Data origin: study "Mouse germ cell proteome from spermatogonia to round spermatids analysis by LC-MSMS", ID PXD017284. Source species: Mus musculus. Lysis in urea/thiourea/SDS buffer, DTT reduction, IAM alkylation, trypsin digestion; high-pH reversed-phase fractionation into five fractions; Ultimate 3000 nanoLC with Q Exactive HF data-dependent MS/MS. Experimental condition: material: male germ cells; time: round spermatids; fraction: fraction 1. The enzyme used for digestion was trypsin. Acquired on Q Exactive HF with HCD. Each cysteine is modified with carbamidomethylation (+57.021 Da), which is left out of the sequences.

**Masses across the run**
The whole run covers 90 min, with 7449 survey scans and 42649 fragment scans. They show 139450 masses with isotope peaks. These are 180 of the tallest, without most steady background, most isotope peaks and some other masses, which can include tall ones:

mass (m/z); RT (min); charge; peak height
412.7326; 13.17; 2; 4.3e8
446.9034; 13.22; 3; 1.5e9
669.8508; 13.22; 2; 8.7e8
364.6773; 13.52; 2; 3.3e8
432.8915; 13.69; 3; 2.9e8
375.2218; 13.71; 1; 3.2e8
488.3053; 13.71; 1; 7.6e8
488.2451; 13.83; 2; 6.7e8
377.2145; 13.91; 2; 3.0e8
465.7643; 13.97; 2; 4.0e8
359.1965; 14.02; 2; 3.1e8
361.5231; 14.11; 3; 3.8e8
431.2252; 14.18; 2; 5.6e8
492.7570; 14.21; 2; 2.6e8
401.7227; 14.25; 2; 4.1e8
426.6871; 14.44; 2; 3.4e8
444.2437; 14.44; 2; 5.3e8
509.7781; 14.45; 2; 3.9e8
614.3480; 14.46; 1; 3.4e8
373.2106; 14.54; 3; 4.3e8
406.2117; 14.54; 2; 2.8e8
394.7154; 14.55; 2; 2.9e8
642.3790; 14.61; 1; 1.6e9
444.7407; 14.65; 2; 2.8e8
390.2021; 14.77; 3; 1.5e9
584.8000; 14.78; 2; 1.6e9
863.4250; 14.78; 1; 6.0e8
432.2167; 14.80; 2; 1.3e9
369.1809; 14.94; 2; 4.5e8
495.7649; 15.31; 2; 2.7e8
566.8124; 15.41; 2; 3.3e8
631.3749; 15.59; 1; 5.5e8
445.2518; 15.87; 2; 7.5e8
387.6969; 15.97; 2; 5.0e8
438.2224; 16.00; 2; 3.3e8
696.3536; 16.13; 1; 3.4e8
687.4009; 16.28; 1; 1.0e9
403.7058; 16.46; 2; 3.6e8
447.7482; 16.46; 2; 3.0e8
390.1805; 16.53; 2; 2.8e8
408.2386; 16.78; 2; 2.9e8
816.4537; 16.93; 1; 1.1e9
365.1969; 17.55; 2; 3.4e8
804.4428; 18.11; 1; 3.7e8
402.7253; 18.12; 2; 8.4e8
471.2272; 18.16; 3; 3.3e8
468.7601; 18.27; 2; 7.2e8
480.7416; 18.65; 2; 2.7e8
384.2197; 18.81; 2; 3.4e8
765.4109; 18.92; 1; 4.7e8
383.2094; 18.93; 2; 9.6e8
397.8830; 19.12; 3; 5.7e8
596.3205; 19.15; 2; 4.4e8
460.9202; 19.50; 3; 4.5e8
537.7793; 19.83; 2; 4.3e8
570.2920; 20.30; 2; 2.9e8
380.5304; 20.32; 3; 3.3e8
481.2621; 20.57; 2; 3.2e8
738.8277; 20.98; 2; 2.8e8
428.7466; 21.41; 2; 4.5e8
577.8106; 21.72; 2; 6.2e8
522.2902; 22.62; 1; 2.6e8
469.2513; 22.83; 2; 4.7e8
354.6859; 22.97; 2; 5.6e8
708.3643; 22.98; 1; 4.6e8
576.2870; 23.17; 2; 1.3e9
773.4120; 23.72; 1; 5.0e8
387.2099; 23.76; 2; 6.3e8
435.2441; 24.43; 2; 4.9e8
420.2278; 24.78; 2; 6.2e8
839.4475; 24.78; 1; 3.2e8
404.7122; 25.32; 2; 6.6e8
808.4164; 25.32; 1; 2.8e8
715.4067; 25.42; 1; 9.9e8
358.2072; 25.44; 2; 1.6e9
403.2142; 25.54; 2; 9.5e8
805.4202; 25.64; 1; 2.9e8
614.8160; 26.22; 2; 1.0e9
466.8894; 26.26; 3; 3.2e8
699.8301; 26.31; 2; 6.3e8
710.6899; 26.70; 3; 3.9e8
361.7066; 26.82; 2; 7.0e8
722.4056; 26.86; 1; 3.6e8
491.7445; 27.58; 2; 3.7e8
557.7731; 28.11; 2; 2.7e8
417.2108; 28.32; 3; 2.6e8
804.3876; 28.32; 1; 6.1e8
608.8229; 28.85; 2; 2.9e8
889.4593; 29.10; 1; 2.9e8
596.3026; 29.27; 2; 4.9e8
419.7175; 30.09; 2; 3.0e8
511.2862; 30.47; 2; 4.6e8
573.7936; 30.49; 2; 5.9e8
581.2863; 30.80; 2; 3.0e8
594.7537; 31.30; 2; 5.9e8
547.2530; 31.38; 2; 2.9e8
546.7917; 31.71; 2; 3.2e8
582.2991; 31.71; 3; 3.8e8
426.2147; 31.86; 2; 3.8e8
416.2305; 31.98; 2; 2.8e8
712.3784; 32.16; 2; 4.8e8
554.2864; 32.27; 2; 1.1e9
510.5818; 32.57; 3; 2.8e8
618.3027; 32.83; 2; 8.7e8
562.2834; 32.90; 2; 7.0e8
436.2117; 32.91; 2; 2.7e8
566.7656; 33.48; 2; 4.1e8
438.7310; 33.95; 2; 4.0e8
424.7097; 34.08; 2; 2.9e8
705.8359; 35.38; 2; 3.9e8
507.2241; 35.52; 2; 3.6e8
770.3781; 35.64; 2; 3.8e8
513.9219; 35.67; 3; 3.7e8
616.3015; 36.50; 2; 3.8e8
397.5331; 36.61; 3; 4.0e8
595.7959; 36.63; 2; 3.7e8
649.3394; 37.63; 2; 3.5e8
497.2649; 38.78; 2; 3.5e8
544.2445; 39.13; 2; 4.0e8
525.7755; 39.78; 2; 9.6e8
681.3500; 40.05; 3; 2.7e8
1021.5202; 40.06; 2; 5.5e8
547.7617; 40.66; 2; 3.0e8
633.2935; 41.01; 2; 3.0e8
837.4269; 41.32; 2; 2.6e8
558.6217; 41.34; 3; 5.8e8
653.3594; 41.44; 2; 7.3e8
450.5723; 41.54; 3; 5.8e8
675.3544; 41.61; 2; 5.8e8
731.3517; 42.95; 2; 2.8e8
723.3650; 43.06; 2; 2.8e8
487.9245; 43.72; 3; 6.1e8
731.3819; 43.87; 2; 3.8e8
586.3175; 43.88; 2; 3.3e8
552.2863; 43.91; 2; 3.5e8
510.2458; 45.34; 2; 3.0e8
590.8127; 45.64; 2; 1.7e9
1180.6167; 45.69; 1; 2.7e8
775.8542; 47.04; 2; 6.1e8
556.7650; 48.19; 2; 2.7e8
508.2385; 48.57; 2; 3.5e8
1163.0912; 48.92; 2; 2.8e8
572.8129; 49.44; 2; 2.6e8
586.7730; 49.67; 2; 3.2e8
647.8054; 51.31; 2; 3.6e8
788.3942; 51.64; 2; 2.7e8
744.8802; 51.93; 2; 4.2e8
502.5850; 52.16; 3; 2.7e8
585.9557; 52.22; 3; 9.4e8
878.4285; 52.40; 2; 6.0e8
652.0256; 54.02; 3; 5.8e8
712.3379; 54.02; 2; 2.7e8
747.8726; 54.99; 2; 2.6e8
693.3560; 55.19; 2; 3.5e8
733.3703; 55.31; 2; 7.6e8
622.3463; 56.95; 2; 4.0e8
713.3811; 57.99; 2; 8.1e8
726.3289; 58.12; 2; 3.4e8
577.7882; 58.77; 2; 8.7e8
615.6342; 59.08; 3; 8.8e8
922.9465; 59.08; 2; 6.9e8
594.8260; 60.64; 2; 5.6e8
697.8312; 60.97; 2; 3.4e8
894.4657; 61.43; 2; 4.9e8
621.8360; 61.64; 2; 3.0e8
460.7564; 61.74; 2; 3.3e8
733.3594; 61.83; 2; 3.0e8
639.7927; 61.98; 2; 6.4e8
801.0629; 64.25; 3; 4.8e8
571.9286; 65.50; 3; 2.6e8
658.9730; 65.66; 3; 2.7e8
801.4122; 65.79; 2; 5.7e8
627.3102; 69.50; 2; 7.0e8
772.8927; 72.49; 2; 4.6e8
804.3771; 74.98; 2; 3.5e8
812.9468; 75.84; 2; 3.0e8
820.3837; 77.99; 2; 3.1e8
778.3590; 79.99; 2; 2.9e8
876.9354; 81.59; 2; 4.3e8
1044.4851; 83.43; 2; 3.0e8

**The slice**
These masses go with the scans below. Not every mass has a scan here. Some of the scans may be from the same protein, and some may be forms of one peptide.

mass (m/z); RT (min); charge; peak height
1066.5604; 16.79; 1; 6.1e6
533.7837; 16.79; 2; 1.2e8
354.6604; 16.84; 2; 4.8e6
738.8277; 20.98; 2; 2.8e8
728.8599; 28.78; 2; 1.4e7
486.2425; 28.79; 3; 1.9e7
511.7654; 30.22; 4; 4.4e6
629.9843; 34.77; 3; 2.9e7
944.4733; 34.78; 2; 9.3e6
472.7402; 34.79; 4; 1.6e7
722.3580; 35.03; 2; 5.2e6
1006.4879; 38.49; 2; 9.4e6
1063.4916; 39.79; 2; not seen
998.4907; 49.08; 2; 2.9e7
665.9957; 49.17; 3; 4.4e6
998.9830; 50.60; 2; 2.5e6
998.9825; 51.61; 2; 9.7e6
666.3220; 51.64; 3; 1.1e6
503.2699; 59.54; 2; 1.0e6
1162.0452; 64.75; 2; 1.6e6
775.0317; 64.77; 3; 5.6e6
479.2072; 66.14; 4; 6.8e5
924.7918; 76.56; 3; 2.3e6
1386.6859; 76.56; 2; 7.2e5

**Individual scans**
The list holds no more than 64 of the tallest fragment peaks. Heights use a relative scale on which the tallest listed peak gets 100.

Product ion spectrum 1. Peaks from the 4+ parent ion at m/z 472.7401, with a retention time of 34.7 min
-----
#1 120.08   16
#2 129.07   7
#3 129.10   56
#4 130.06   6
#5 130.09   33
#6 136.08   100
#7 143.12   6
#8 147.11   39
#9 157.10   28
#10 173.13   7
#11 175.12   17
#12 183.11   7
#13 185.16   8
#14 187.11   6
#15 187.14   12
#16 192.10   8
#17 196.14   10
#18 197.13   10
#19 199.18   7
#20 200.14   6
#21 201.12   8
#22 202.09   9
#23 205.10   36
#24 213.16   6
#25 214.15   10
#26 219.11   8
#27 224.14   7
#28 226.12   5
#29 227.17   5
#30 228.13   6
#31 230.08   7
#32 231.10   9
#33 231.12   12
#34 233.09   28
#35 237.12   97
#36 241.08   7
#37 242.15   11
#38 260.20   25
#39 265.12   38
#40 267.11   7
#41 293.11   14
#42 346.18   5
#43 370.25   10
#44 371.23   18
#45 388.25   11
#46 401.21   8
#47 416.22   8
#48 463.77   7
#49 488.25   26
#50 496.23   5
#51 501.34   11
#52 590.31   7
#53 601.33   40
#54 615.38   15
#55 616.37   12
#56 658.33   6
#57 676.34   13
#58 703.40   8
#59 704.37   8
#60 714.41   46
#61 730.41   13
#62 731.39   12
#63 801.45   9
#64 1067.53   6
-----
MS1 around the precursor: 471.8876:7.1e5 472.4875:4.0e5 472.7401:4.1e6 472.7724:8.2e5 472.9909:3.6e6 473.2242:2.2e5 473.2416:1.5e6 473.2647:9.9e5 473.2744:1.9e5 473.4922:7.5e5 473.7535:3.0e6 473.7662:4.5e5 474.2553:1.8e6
Best match: TYEEGLKHEAN[+0.9840]NLQLK
How sure: 75%
Also possible: TYEEGLKHEANN[+0.9840]LQLK - 20%
From: Stress-induced-phosphoprotein 1 (Stip1, Q60864)
Labelled peaks for the leading candidate: y(1) at 147.11, y(2) at 260.20, y(3) at 388.25, y(4) at 501.34, y(5) at 615.38, y(6) at 730.41, y(7) at 801.45, b(2) at 265.12, y(1)-18 at 129.10, y(1)-17 at 130.09, y(3)-18 at 370.25, y(3)-17 at 371.23, a(2) at 237.12, immonium Y at 136.08

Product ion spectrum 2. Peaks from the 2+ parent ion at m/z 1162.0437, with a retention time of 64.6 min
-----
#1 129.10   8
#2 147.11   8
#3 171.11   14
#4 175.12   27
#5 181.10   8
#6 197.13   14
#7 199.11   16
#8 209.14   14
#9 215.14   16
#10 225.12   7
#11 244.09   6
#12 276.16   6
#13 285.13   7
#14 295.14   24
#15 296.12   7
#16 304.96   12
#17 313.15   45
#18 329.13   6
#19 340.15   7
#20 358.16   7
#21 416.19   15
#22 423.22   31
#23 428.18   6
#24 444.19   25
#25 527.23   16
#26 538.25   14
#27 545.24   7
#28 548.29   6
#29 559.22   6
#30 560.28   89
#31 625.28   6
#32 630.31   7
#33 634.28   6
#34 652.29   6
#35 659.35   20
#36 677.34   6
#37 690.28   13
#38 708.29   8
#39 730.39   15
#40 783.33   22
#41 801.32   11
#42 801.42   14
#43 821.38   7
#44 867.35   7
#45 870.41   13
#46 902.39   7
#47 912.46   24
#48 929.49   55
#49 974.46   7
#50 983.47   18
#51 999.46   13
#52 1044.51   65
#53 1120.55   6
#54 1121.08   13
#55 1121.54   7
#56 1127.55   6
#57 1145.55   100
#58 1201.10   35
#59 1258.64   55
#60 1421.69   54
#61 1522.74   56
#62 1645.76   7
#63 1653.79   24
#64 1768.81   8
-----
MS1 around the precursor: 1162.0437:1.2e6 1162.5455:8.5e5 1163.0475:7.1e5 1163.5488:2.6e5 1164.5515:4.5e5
Best match: ELDPTNMTYITN[+0.9840]QAAVHFEK
How sure: 99%
From: Stress-induced-phosphoprotein 1 (Stip1, Q60864)
Labelled peaks: y(1) at 147.11, y(2) at 276.16, y(3) at 423.22, y(4) at 560.28, y(5) at 659.35, y(6) at 730.39, y(7) at 801.42, y(8) at 929.49, y(9) at 1044.51, y(10) at 1145.55, y(11) at 1258.64, y(12) at 1421.69, y(13) at 1522.74, y(14) at 1653.79, y(17)^2 at 983.47, b(3) at 358.16, b(8) at 902.39, y(1)-18 at 129.10, y(8)-17 at 912.46, y(10)-18 at 1127.55, y(17)-18^2 at 974.46, b(2)-18 at 225.12, b(3)-18 at 340.15, b(5)-18 at 538.25, b(6)-18 at 652.29, b(7)-18 at 783.33, a(2) at 215.14, int(AV) at 171.11, int(PT-18) at 181.10, int(PT) at 199.11, int(N[+0.9840]Q) at 244.09, int(HF) at 285.13, int(PTN-18) at 295.14, int(PTN) at 313.15, int(PTNM) at 444.19, int(PTNMT) at 545.24

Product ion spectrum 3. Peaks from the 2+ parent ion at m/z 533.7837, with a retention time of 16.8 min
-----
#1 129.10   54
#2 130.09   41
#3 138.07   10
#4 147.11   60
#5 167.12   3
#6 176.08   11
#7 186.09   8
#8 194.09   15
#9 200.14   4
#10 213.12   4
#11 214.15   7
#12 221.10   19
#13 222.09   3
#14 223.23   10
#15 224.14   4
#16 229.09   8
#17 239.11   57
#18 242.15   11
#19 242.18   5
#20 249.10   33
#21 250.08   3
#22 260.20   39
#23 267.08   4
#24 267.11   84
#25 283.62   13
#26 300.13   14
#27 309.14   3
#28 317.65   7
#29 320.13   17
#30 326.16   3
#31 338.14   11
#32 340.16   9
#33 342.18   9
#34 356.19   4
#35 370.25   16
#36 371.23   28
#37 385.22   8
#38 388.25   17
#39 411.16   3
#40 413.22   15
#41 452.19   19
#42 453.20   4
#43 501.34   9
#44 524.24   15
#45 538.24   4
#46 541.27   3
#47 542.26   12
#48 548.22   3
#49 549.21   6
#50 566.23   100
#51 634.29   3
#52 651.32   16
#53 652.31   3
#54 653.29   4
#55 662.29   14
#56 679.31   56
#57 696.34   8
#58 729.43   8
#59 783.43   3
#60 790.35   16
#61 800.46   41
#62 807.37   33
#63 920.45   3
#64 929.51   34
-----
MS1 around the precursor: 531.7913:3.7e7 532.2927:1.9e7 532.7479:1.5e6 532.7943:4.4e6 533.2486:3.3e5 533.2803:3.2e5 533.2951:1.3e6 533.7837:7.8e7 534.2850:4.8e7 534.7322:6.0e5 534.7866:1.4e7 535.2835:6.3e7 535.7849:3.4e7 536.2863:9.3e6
Best match: HEANNLQLK
How sure: 99%
From: Stress-induced-phosphoprotein 1 (Stip1, Q60864)
Labelled peaks: y(1) at 147.11, y(2) at 260.20, y(3) at 388.25, y(4) at 501.34, y(6) at 729.43, y(7) at 800.46, y(8) at 929.51, b(2) at 267.11, b(3) at 338.14, b(4) at 452.19, b(5) at 566.23, b(5)^2 at 283.62, b(6) at 679.31, b(6)^2 at 340.16, b(7) at 807.37, b(8) at 920.45, y(1)-18 at 129.10, y(1)-17 at 130.09, y(2)-18 at 242.18, y(3)-18 at 370.25, y(3)-17 at 371.23, y(7)-17 at 783.43, b(2)-18 at 249.10, b(3)-18 at 320.13, b(5)-18 at 548.22, b(5)-17 at 549.21, b(6)-17 at 662.29, b(7)-17 at 790.35, a(2) at 239.11, a(5) at 538.24, a(6) at 651.32, int(AN) at 186.09, int(LQ-28) at 214.15, int(NN) at 229.09, int(LQ) at 242.15, int(ANN) at 300.13, int(NNL) at 342.18, int(NLQ) at 356.19, int(ANNL) at 413.22

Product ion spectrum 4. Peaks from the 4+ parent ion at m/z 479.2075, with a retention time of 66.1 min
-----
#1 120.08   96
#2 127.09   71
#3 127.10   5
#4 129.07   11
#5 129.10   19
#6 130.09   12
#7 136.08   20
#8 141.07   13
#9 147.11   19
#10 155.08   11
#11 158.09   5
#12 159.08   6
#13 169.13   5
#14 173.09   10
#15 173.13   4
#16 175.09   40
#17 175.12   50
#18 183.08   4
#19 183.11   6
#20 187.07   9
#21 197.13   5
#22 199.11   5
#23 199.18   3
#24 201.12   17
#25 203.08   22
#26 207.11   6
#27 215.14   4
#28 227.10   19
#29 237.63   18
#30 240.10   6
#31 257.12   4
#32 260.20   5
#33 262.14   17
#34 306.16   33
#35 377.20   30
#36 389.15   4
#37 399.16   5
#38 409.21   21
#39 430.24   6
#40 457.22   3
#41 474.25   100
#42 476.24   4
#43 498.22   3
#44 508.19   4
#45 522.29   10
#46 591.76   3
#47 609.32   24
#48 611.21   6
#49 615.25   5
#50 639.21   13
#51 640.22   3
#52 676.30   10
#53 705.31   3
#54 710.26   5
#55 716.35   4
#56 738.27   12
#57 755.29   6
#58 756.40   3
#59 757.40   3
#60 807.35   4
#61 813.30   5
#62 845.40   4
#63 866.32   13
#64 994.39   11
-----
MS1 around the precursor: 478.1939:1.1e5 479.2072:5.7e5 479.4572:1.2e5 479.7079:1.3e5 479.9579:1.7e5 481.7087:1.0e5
Best match: AMADPEVQQIMSDPAMR with an aluminium ion in place of three protons (+23.958 Da); the site is not settled
How sure: 90%
From: Stress-induced-phosphoprotein 1 (Stip1, Q60864)
Labelled peaks: y(1) at 175.12, y(2) at 306.16, y(3) at 377.20, y(4) at 474.25, y(4)^2 at 237.63, y(6) at 676.30, y(7) at 807.35, b(2) at 203.08, b(4) at 389.15, b(7) at 738.27, b(8) at 866.32, b(9) at 994.39, y(1)-17 at 158.09, y(4)-17 at 457.22, a(2) at 175.09, int(AD-28) at 159.08, int(AD) at 187.07, int(QQ) at 257.12

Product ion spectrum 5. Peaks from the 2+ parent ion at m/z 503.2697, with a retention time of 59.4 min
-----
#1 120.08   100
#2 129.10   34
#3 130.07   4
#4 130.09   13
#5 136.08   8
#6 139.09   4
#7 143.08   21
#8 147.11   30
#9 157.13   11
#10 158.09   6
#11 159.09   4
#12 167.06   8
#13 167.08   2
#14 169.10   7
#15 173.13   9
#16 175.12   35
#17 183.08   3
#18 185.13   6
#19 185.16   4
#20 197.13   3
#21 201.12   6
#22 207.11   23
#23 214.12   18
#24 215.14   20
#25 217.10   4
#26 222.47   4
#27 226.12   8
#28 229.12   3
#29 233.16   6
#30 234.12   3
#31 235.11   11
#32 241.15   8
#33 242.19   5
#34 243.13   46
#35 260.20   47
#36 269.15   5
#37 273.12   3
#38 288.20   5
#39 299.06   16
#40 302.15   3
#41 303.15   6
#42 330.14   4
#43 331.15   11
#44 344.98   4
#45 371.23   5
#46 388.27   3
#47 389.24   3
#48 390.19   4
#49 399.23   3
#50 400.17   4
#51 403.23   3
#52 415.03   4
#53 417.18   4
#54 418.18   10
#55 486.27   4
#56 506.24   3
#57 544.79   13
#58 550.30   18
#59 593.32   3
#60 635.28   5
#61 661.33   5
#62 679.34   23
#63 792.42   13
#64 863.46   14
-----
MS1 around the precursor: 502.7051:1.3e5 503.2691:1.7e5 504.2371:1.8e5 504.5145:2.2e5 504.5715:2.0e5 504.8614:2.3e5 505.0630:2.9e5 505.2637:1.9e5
Best match: AAALEFLN[+0.9840]R
How sure: 99%
From: Stress-induced-phosphoprotein 1 (Stip1, Q60864)
Labelled peaks: y(1) at 175.12, y(3) at 403.23, y(4) at 550.30, y(5) at 679.34, y(6) at 792.42, y(7) at 863.46, b(2) at 143.08, b(3) at 214.12, y(1)-17 at 158.09, y(2)-17 at 273.12, y(5)-18 at 661.33, immonium F at 120.08

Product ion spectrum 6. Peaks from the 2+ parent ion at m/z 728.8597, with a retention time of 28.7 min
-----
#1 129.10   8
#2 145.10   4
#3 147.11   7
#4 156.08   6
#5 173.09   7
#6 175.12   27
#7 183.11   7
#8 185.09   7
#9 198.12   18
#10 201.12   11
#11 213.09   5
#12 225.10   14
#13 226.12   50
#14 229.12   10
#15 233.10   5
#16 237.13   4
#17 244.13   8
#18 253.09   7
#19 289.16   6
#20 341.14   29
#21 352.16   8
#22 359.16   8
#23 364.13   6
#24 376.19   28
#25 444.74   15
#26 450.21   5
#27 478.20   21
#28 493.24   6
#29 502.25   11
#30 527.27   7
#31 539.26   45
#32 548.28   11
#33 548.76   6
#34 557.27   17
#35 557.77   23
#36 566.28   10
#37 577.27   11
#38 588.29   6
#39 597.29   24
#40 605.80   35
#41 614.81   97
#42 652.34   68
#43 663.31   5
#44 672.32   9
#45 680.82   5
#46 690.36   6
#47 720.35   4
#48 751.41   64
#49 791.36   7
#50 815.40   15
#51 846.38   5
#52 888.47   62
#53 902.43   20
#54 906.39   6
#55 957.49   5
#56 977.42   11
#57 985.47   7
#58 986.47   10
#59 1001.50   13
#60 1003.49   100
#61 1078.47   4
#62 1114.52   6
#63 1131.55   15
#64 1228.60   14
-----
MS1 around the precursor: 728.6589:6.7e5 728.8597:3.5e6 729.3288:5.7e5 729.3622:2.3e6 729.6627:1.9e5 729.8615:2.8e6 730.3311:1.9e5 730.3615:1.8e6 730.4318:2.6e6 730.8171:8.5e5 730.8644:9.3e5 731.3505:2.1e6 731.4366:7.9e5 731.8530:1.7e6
Best match: LDPQN[+0.9840]HVLYSNR
How sure: 99%
From: Stress-induced-phosphoprotein 1 (Stip1, Q60864)
Labelled peaks: y(1) at 175.12, y(2) at 289.16, y(3) at 376.19, y(4) at 539.26, y(5) at 652.34, y(6) at 751.41, y(7) at 888.47, y(7)^2 at 444.74, y(8) at 1003.49, y(8)^2 at 502.25, y(9) at 1131.55, y(9)^2 at 566.28, y(10) at 1228.60, y(10)^2 at 614.81, y(11)^2 at 672.32, b(2) at 229.12, y(8)-18 at 985.47, y(8)-17 at 986.47, y(8)-18^2 at 493.24, y(9)-17 at 1114.52, y(9)-18^2 at 557.27, y(9)-17^2 at 557.77, y(10)-18^2 at 605.80, a(2) at 201.12, p-17^2 at 720.35, int(DP-28) at 185.09, int(PQ-28) at 198.12, int(DP) at 213.09, int(N[+0.9840]H-28) at 225.10, int(PQ) at 226.12, int(HV) at 237.13, int(N[+0.9840]H) at 253.09, int(DPQ) at 341.14, int(N[+0.9840]HV) at 352.16, int(PQN[+0.9840]H) at 478.20, int(PQN[+0.9840]HV) at 577.27, int(PQN[+0.9840]HVL) at 690.36

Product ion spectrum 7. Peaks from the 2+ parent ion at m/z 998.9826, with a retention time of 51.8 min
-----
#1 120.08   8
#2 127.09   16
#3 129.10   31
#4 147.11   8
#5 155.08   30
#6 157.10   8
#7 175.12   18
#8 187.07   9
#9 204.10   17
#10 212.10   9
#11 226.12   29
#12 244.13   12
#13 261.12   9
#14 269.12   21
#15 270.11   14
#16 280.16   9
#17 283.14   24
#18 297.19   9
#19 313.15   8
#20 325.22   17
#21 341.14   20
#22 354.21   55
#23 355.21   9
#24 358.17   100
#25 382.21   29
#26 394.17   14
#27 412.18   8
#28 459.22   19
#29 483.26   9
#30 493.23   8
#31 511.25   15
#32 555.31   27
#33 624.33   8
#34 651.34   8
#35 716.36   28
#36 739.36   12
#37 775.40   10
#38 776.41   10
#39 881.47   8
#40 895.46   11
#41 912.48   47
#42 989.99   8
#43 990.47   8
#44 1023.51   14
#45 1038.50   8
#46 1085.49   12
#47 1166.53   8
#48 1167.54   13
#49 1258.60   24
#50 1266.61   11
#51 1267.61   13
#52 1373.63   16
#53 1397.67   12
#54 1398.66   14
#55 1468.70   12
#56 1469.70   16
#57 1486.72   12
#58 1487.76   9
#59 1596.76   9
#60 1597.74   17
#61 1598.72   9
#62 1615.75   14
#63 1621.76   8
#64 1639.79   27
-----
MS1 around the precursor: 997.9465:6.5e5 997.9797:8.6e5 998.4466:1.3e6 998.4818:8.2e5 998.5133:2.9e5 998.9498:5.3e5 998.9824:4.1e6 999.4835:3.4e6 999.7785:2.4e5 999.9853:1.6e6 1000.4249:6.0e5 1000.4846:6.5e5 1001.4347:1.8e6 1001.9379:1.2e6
Best match: GPAGVELN[+0.9840]SMQPVKETPGNA
How sure: 99%
From: Solute carrier family 2, facilitated glucose transporter member 3 (Slc2a3, P32037)
Labelled peaks: y(2) at 204.10, y(3) at 261.12, y(4) at 358.17, y(5) at 459.22, y(7) at 716.36, y(9) at 912.48, y(12) at 1258.60, y(13) at 1373.63, y(14) at 1486.72, y(15) at 1615.75, b(2) at 155.08, b(3) at 226.12, b(4) at 283.14, b(5) at 382.21, b(6) at 511.25, b(7) at 624.33, b(8) at 739.36, b(11) at 1085.49, b(16) at 1639.79, y(2)-17 at 187.07, y(4)-17 at 341.14, y(9)-17 at 895.46, y(10)-17 at 1023.51, y(14)-18 at 1468.70, y(15)-18 at 1597.74, b(6)-18 at 493.23, a(2) at 127.09, a(5) at 354.21, a(6) at 483.26, p-18^2 at 989.99, p-17^2 at 990.47, int(GV-28) at 129.10, int(GV) at 157.10, int(PGN) at 269.12, int(PVK) at 325.22, int(PVKET) at 555.31, y(14)-18+i at 1469.70

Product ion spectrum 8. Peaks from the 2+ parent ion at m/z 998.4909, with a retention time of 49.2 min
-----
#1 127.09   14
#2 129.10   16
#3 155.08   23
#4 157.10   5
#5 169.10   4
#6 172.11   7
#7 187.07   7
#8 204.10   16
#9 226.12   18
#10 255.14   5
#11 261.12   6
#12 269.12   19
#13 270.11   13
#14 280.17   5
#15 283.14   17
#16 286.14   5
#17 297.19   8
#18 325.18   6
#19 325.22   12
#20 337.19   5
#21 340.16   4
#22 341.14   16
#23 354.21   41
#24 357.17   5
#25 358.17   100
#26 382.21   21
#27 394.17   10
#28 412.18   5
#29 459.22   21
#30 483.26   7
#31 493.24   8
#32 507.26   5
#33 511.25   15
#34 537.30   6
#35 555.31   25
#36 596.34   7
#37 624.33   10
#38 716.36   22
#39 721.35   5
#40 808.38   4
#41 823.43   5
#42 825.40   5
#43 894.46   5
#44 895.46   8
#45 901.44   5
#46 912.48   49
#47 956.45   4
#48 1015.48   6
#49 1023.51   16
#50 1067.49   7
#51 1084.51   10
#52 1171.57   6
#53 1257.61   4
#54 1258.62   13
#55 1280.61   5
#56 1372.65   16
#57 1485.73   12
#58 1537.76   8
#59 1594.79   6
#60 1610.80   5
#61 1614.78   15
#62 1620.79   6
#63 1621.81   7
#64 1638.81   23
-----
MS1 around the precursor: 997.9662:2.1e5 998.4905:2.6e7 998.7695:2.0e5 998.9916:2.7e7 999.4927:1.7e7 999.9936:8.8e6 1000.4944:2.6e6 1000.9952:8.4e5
Compared with scan 7, this peptide measures about 0.98 Da lighter. The peaks in common include scan 7's b(7), y(2), y(3), y(4), y(5), y(7), y(9) and y(12). Shifted by that mass: scan 7's b(11) to 1084.51, b(16) to 1638.81, y(13) to 1372.65, y(14) to 1485.73, y(15) to 1614.78.
Best match: GPAGVELNSMQPVKETPGNA
How sure: 99%
From: Solute carrier family 2, facilitated glucose transporter member 3 (Slc2a3, P32037)
Labelled peaks: y(2) at 204.10, y(3) at 261.12, y(4) at 358.17, y(5) at 459.22, y(7) at 716.36, y(9) at 912.48, y(11) at 1171.57, y(12) at 1258.62, y(13) at 1372.65, y(14) at 1485.73, y(15) at 1614.78, b(2) at 155.08, b(3) at 226.12, b(4) at 283.14, b(5) at 382.21, b(6) at 511.25, b(7) at 624.33, b(9) at 825.40, b(10) at 956.45, b(11) at 1084.51, b(13) at 1280.61, b(15) at 1537.76, b(16) at 1638.81, y(2)-17 at 187.07, y(4)-18 at 340.16, y(4)-17 at 341.14, y(9)-18 at 894.46, y(9)-17 at 895.46, y(10)-17 at 1023.51, b(6)-18 at 493.24, b(8)-17 at 721.35, b(9)-17 at 808.38, b(16)-18 at 1620.79, a(2) at 127.09, a(4) at 255.14, a(5) at 354.21, a(6) at 483.26, int(GV-28) at 129.10, int(GV) at 157.10, int(PA) at 169.10, int(PGN) at 269.12, int(GVE) at 286.14, int(QPV) at 325.18, int(PVK) at 325.22, int(ELN) at 357.17, int(PVKET) at 555.31

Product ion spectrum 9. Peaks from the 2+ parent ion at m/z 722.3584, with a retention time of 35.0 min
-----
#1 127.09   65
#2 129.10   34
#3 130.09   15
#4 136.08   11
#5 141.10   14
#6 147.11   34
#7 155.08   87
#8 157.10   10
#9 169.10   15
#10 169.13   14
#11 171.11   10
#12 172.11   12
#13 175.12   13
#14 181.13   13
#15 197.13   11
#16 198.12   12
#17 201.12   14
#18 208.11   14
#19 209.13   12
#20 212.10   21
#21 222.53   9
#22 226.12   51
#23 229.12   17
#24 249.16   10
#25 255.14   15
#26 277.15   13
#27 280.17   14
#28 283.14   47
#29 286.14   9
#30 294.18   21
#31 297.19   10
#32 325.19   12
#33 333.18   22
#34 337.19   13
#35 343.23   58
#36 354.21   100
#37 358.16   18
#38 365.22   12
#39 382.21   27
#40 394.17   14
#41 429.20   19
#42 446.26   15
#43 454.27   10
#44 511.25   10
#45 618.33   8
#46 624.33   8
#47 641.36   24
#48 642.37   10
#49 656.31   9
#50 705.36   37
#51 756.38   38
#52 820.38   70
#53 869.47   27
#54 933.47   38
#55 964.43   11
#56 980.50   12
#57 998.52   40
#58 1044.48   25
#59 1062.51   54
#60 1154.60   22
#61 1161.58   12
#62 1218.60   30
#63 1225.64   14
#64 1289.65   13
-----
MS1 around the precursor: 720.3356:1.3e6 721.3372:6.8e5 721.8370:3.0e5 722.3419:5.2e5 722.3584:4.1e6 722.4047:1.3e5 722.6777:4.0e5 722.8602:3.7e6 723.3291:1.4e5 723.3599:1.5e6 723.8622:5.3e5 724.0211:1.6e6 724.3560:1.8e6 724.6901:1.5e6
Compared with scan 7, the neutral mass is about 553.25 Da lighter. The peaks in common include scan 7's b(2), b(3), b(4), b(5), b(6) and b(7). Shifted by that mass: scan 7's y(12) to 705.36 (y(6) here), y(13) to 820.38 (y(7) here), y(14) to 933.47 (y(8) here), y(15) to 1062.51 (y(9) here).
Best match: GPAGVELN[+0.9840]SM[+15.9949]QPVK
How sure: 99%
From: Solute carrier family 2, facilitated glucose transporter member 3 (Slc2a3, P32037)
Labelled peaks: y(1) at 147.11, y(3) at 343.23, y(5) at 618.33, y(6) at 705.36, y(7) at 820.38, y(8) at 933.47, y(9) at 1062.51, y(10) at 1161.58, y(11) at 1218.60, b(2) at 155.08, b(3) at 226.12, b(4) at 283.14, b(5) at 382.21, b(6) at 511.25, b(7) at 624.33, y(1)-18 at 129.10, y(1)-17 at 130.09, y(4)-17 at 454.27, y(6)-64 at 641.36, y(7)-64 at 756.38, y(8)-64 at 869.47, y(9)-64 at 998.52, y(11)-64 at 1154.60, y(12)-64 at 1225.64, b(3)-18 at 208.11, a(2) at 127.09, a(3) at 198.12, a(4) at 255.14, a(5) at 354.21, int(PA-28) at 141.10, int(GV) at 157.10, int(PA) at 169.10, int(PV-28) at 169.13, int(PV) at 197.13, int(VE-28) at 201.12, int(VE) at 229.12, int(GVE) at 286.14, int(QPV) at 325.19, int(ELN[+0.9840]) at 358.16

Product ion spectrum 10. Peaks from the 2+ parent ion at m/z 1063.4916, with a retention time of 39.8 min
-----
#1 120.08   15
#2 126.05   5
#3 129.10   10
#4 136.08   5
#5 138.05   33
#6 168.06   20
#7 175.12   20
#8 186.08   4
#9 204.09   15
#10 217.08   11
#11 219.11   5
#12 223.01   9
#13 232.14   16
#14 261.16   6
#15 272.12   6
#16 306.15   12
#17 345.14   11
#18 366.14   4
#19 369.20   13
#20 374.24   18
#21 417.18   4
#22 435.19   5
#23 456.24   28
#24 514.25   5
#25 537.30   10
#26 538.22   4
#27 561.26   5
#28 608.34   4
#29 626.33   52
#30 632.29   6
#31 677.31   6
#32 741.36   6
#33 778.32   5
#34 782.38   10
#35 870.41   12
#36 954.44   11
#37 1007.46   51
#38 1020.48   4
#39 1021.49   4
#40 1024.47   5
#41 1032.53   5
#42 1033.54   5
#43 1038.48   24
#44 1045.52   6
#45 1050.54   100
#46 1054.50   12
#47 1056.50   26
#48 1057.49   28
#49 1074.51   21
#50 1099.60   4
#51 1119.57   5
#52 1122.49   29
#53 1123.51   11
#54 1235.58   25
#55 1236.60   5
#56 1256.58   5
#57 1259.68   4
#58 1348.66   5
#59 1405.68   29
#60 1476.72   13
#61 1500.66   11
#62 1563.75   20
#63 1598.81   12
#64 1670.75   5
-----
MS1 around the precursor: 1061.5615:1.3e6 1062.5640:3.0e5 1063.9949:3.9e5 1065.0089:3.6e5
Best match: FASEQSAGLLDHEDGISHGR
How sure: 99%
From: Testis specific basic protein (Tsbp1, Q3V0M8)
Labelled peaks: y(1) at 175.12, y(2) at 232.14, y(3) at 369.20, y(4) at 456.24, y(6) at 626.33, y(7) at 741.36, y(8) at 870.41, y(9) at 1007.46, y(10) at 1122.49, y(11) at 1235.58, y(12) at 1348.66, y(13) at 1405.68, y(14) at 1476.72, y(15) at 1563.75, y(15)^2 at 782.38, y(18)^2 at 954.44, b(2) at 219.11, b(3) at 306.15, b(4) at 435.19, b(8) at 778.32, b(12) at 1256.58, b(14) at 1500.66, b(16) at 1670.75, b(4)-18 at 417.18, p-18^2 at 1054.50, int(SE) at 217.08, int(SEQ) at 345.14, immonium F at 120.08

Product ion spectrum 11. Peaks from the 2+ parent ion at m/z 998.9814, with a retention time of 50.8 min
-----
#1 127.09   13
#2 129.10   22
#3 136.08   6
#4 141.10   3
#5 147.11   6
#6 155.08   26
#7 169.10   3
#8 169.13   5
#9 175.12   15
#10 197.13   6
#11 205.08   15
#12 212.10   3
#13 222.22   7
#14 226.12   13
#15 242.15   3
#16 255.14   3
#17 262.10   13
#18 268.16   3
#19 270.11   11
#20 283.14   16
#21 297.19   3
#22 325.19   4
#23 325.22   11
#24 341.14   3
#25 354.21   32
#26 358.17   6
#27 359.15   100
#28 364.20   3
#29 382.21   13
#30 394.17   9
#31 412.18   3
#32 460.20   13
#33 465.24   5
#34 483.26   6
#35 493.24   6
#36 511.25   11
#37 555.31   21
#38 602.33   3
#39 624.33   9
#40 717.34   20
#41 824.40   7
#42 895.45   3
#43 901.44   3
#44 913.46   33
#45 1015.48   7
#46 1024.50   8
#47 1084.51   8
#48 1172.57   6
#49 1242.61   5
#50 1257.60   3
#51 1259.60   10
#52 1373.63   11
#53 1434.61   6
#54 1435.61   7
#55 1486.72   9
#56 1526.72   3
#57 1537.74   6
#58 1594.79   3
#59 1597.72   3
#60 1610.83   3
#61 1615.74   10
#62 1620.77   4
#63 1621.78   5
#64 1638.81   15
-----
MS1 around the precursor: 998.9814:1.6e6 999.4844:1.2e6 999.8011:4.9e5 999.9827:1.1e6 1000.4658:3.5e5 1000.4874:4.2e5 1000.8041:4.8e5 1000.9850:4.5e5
The same precursor as scan 7. A modification may sit on another residue here, which would move the fragments between the two sites. The peaks in common include scan 7's b(3), b(4), b(5), b(6), b(7), y(13), y(14) and y(15).
Best match: GPAGVELNSMQPVKETPGN[+0.9840]A
How sure: 95%
From: Solute carrier family 2, facilitated glucose transporter member 3 (Slc2a3, P32037)
Labelled peaks: y(2) at 205.08, y(3) at 262.10, y(4) at 359.15, y(5) at 460.20, y(7) at 717.34, y(9) at 913.46, y(11) at 1172.57, y(12) at 1259.60, y(13) at 1373.63, y(14) at 1486.72, y(15) at 1615.74, b(2) at 155.08, b(3) at 226.12, b(4) at 283.14, b(5) at 382.21, b(6) at 511.25, b(7) at 624.33, b(11) at 1084.51, b(16) at 1638.81, y(4)-18 at 341.14, y(9)-18 at 895.45, y(10)-17 at 1024.50, b(5)-18 at 364.20, b(6)-18 at 493.24, b(16)-17 at 1621.78, a(2) at 127.09, a(4) at 255.14, a(5) at 354.21, a(6) at 483.26, int(PA-28) at 141.10, int(PA) at 169.10, int(PV-28) at 169.13, int(PV) at 197.13, int(PGN[+0.9840]) at 270.11, int(QPV) at 325.19, int(PVK) at 325.22, int(PVKET) at 555.31

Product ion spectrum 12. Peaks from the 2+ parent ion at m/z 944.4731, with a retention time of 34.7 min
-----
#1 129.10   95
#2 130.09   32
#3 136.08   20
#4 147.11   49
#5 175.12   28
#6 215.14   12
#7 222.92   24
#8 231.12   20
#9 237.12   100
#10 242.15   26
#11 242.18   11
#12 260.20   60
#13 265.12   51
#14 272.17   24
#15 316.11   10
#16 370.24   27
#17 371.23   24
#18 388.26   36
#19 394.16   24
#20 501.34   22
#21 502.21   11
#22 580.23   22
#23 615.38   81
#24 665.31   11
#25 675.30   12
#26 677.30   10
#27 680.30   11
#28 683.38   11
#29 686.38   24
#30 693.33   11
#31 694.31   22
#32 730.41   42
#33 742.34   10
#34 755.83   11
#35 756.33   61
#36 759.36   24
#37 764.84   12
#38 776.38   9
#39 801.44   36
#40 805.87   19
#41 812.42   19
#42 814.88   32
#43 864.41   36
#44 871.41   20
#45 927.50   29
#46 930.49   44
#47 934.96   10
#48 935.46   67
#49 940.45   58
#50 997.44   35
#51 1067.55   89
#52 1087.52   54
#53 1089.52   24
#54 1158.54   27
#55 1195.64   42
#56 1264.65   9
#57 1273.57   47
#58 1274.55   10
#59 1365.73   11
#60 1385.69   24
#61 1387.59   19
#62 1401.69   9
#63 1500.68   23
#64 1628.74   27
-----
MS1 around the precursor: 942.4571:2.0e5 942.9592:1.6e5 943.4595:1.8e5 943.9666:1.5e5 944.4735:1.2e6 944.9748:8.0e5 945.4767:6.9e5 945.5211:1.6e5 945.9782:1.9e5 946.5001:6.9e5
Against scan 3, the neutral mass is about 821.38 Da heavier. The peaks in common include scan 3's y(1), y(2), y(3) and y(4). Moved by the same mass, divided by the ion's charge: that scan's b(4) to 1273.57 (b(11) here), b(5) to 1387.59 (b(12) here), b(5)^2 to 694.31 (b(12)^2 here), b(6) to 1500.68 (b(13) here), b(7) to 1628.74 (b(14) here).
Best match: TYEEGLKHEAN[+0.9840]NLQLK
How sure: 98%
From: Stress-induced-phosphoprotein 1 (Stip1, Q60864)
Labelled peaks: y(1) at 147.11, y(2) at 260.20, y(3) at 388.26, y(4) at 501.34, y(5) at 615.38, y(6) at 730.41, y(7) at 801.44, y(8) at 930.49, y(9) at 1067.55, y(10) at 1195.64, y(12) at 1365.73, y(12)^2 at 683.38, y(14)^2 at 812.42, b(2) at 265.12, b(3) at 394.16, b(5) at 580.23, b(9) at 1087.52, b(10) at 1158.54, b(11) at 1273.57, b(12) at 1387.59, b(12)^2 at 694.31, b(13) at 1500.68, b(14) at 1628.74, b(14)^2 at 814.88, b(15)^2 at 871.41, y(1)-18 at 129.10, y(1)-17 at 130.09, y(2)-18 at 242.18, y(3)-18 at 370.24, y(3)-17 at 371.23, b(6)-18 at 675.30, b(8)-18 at 940.45, b(13)-17^2 at 742.34, b(14)-18^2 at 805.87, a(2) at 237.12, p-18^2 at 935.46, int(LQ) at 242.15, int(EEG) at 316.11, immonium Y at 136.08

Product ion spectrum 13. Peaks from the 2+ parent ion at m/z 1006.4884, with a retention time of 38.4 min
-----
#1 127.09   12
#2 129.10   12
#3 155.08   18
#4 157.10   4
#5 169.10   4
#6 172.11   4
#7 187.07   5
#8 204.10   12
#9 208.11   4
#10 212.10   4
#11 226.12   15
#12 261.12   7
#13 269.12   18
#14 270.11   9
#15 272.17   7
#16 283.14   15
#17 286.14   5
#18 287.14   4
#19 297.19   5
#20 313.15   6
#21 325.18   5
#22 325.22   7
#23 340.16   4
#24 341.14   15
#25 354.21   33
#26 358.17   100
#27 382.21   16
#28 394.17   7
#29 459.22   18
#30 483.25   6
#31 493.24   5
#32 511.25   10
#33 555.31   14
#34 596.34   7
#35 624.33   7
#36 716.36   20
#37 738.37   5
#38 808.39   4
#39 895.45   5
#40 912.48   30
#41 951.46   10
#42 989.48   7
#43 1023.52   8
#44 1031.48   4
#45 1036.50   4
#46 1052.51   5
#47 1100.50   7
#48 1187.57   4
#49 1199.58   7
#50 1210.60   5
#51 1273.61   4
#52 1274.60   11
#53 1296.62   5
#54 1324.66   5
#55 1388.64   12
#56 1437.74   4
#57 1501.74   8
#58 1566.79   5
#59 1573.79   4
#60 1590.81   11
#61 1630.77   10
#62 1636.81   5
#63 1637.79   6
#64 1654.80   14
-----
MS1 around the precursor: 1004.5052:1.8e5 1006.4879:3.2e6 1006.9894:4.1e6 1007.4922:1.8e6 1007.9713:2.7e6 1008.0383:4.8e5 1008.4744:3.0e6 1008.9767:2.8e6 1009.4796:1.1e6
Compared with scan 8, this peptide measures about 15.99 Da heavier. The peaks in common include that scan's b(6), b(7), y(2), y(3), y(4), y(5), y(7) and y(9). Moved by the same mass: scan 8's b(11) to 1100.50, b(13) to 1296.62, b(16) to 1654.80, y(11) to 1187.57, y(12) to 1274.60.
Best match: GPAGVELNSM[+15.9949]QPVKETPGNA
How sure: 99%
From: Solute carrier family 2, facilitated glucose transporter member 3 (Slc2a3, P32037)
Labelled peaks: y(2) at 204.10, y(3) at 261.12, y(4) at 358.17, y(5) at 459.22, y(7) at 716.36, y(9) at 912.48, y(11) at 1187.57, y(12) at 1274.60, y(13) at 1388.64, y(14) at 1501.74, y(15) at 1630.77, b(2) at 155.08, b(3) at 226.12, b(4) at 283.14, b(5) at 382.21, b(6) at 511.25, b(7) at 624.33, b(8) at 738.37, b(11) at 1100.50, b(13) at 1296.62, b(16) at 1654.80, y(2)-17 at 187.07, y(4)-18 at 340.16, y(4)-17 at 341.14, y(9)-17 at 895.45, y(10)-17 at 1023.52, y(12)-64 at 1210.60, b(3)-18 at 208.11, b(6)-18 at 493.24, b(9)-17 at 808.39, b(11)-64 at 1036.50, b(16)-64 at 1590.81, b(16)-18 at 1636.81, b(16)-17 at 1637.79, a(2) at 127.09, a(5) at 354.21, a(6) at 483.25, a(7) at 596.34, int(GV-28) at 129.10, int(GV) at 157.10, int(PA) at 169.10, int(PGN) at 269.12, int(GVE) at 286.14, int(QPV) at 325.18, int(PVK) at 325.22, int(PVKET) at 555.31

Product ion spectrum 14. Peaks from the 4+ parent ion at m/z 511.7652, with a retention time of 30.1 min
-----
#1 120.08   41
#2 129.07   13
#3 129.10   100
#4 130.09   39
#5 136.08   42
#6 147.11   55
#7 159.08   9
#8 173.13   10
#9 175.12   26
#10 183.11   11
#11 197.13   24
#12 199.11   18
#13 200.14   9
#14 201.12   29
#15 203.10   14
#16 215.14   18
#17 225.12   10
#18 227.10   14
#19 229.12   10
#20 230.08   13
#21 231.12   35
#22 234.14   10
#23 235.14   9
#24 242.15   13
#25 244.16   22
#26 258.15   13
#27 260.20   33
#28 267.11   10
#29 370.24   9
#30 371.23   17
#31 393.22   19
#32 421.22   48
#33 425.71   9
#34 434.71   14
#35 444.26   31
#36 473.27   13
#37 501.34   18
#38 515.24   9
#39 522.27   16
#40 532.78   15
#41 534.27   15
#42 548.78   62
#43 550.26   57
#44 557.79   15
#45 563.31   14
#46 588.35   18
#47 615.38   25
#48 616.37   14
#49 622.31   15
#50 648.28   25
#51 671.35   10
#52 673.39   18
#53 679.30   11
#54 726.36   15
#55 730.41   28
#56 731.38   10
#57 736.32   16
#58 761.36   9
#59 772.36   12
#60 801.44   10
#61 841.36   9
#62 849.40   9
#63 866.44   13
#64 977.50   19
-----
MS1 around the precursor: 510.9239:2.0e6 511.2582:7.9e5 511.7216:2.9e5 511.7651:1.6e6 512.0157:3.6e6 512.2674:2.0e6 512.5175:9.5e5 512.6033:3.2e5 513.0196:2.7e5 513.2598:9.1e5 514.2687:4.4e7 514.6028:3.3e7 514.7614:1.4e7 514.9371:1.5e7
Against scan 12, this peptide measures about 156.10 Da heavier. The peaks in common include that scan's y(1), y(2), y(4), y(5), y(6) and y(7). Moved by the same mass, divided by the ion's charge: that scan's b(2) to 421.22 (b(3) here), b(3) to 550.26 (b(4) here), b(5) to 736.32 (b(6) here), b(12)^2 to 772.36 (b(13)^2 here).
Best match: RTYEEGLKHEAN[+0.9840]NLQLK
How sure: 75%
Also possible: RTYEEGLKHEANN[+0.9840]LQLK - 20%
From: Stress-induced-phosphoprotein 1 (Stip1, Q60864)
Labelled peaks for the leading candidate: y(1) at 147.11, y(2) at 260.20, y(4) at 501.34, y(5) at 615.38, y(6) at 730.41, y(7) at 801.44, y(9)^2 at 534.27, b(2) at 258.15, b(3) at 421.22, b(4) at 550.26, b(5) at 679.30, b(6) at 736.32, b(7) at 849.40, b(8) at 977.50, b(9)^2 at 557.79, b(10)^2 at 622.31, b(13)^2 at 772.36, b(13)^3 at 515.24, y(1)-18 at 129.10, y(1)-17 at 130.09, y(3)-18 at 370.24, y(3)-17 at 371.23, b(9)-18^2 at 548.78, a(3) at 393.22, a(4) at 522.27, int(N[+0.9840]N) at 230.08, int(LQ) at 242.15, int(HE) at 267.11, immonium Y at 136.08

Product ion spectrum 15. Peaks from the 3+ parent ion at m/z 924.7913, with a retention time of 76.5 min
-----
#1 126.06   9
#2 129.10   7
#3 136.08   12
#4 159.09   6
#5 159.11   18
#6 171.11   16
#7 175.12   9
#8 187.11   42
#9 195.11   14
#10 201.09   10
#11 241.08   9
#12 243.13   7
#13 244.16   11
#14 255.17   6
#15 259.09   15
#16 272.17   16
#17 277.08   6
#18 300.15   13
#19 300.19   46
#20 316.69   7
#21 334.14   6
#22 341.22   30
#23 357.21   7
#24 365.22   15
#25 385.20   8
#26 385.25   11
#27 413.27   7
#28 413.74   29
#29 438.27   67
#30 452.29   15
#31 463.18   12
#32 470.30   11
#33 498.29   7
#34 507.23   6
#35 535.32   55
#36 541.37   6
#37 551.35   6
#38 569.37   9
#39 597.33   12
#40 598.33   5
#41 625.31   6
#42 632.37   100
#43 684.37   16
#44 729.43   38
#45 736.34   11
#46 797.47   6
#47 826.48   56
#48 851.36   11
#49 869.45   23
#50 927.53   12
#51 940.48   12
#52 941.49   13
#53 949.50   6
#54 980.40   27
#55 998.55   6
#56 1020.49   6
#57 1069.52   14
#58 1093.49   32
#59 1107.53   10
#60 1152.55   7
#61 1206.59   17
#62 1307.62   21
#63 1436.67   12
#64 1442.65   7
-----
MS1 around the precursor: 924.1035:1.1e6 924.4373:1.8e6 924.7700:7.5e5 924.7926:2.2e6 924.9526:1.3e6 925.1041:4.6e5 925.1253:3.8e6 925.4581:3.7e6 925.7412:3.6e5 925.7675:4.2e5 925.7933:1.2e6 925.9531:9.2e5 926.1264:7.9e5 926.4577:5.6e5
Best match: SVLLGVDLGSMDEEEEAATPPPPPPPK
How sure: 99%
From: Stress-induced-phosphoprotein 1 (Stip1, Q60864)
Labelled peaks: y(2) at 244.16, y(3) at 341.22, y(3)^2 at 171.11, y(4) at 438.27, y(5) at 535.32, y(6) at 632.37, y(6)^2 at 316.69, y(7) at 729.43, y(7)^2 at 365.22, y(8) at 826.48, y(8)^2 at 413.74, y(9) at 927.53, b(2) at 187.11, b(3) at 300.19, b(4) at 413.27, b(5) at 470.30, b(6) at 569.37, b(8) at 797.47, y(1)-18 at 129.10, y(21)-18^2 at 1093.49, b(5)-18 at 452.29, b(6)-18 at 551.35, a(2) at 159.11, a(6) at 541.37, int(PP) at 195.11, int(EA) at 201.09, int(EE-18) at 241.08, int(EE) at 259.09, int(LGVD) at 385.20

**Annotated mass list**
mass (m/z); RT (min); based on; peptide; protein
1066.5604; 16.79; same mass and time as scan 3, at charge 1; HEANNLQLK; Stip1
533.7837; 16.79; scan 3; HEANNLQLK; Stip1
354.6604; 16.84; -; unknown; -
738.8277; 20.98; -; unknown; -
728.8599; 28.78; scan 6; LDPQN[+0.9840]HVLYSNR; Stip1
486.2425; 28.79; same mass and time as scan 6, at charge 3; LDPQN[+0.9840]HVLYSNR; Stip1
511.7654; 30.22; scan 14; RTYEEGLKHEAN[+0.9840]NLQLK (site uncertain); Stip1
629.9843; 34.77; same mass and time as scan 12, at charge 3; TYEEGLKHEAN[+0.9840]NLQLK; Stip1
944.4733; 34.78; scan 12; TYEEGLKHEAN[+0.9840]NLQLK; Stip1
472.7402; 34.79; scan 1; TYEEGLKHEAN[+0.9840]NLQLK (site uncertain); Stip1
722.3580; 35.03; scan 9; GPAGVELN[+0.9840]SM[+15.9949]QPVK; Slc2a3
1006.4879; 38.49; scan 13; GPAGVELNSM[+15.9949]QPVKETPGNA; Slc2a3
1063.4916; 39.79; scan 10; FASEQSAGLLDHEDGISHGR; Tsbp1
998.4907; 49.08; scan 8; GPAGVELNSMQPVKETPGNA; Slc2a3
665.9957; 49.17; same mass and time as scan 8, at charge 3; GPAGVELNSMQPVKETPGNA; Slc2a3
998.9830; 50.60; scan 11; GPAGVELNSMQPVKETPGN[+0.9840]A; Slc2a3
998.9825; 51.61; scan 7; GPAGVELN[+0.9840]SMQPVKETPGNA; Slc2a3
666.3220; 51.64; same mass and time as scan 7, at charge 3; GPAGVELN[+0.9840]SMQPVKETPGNA; Slc2a3
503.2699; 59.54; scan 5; AAALEFLN[+0.9840]R; Stip1
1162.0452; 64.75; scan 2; ELDPTNMTYITN[+0.9840]QAAVHFEK; Stip1
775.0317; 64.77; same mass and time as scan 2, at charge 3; ELDPTNMTYITN[+0.9840]QAAVHFEK; Stip1
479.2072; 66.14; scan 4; AMADPEVQQIMSDPAMR plus an aluminium ion in place of three protons (+23.958 Da), site not determined; Stip1
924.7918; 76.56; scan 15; SVLLGVDLGSMDEEEEAATPPPPPPPK; Stip1
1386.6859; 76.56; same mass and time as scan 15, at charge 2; SVLLGVDLGSMDEEEEAATPPPPPPPK; Stip1

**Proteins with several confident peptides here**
- Scans 1, 2, 3, 4, 5, 6, 12, 14 and 15: 8 peptides of Stress-induced-phosphoprotein 1 (Stip1, Q60864). These scans cover residues 33-44, 79-87, 93-109, 180-206, 253-272 and 489-505 of its 543 residues.
- Scans 7, 8, 9, 11 and 13: 2 peptides of Solute carrier family 2, facilitated glucose transporter member 3 (Slc2a3, P32037). These scans cover residues 474-493 of its 493 residues.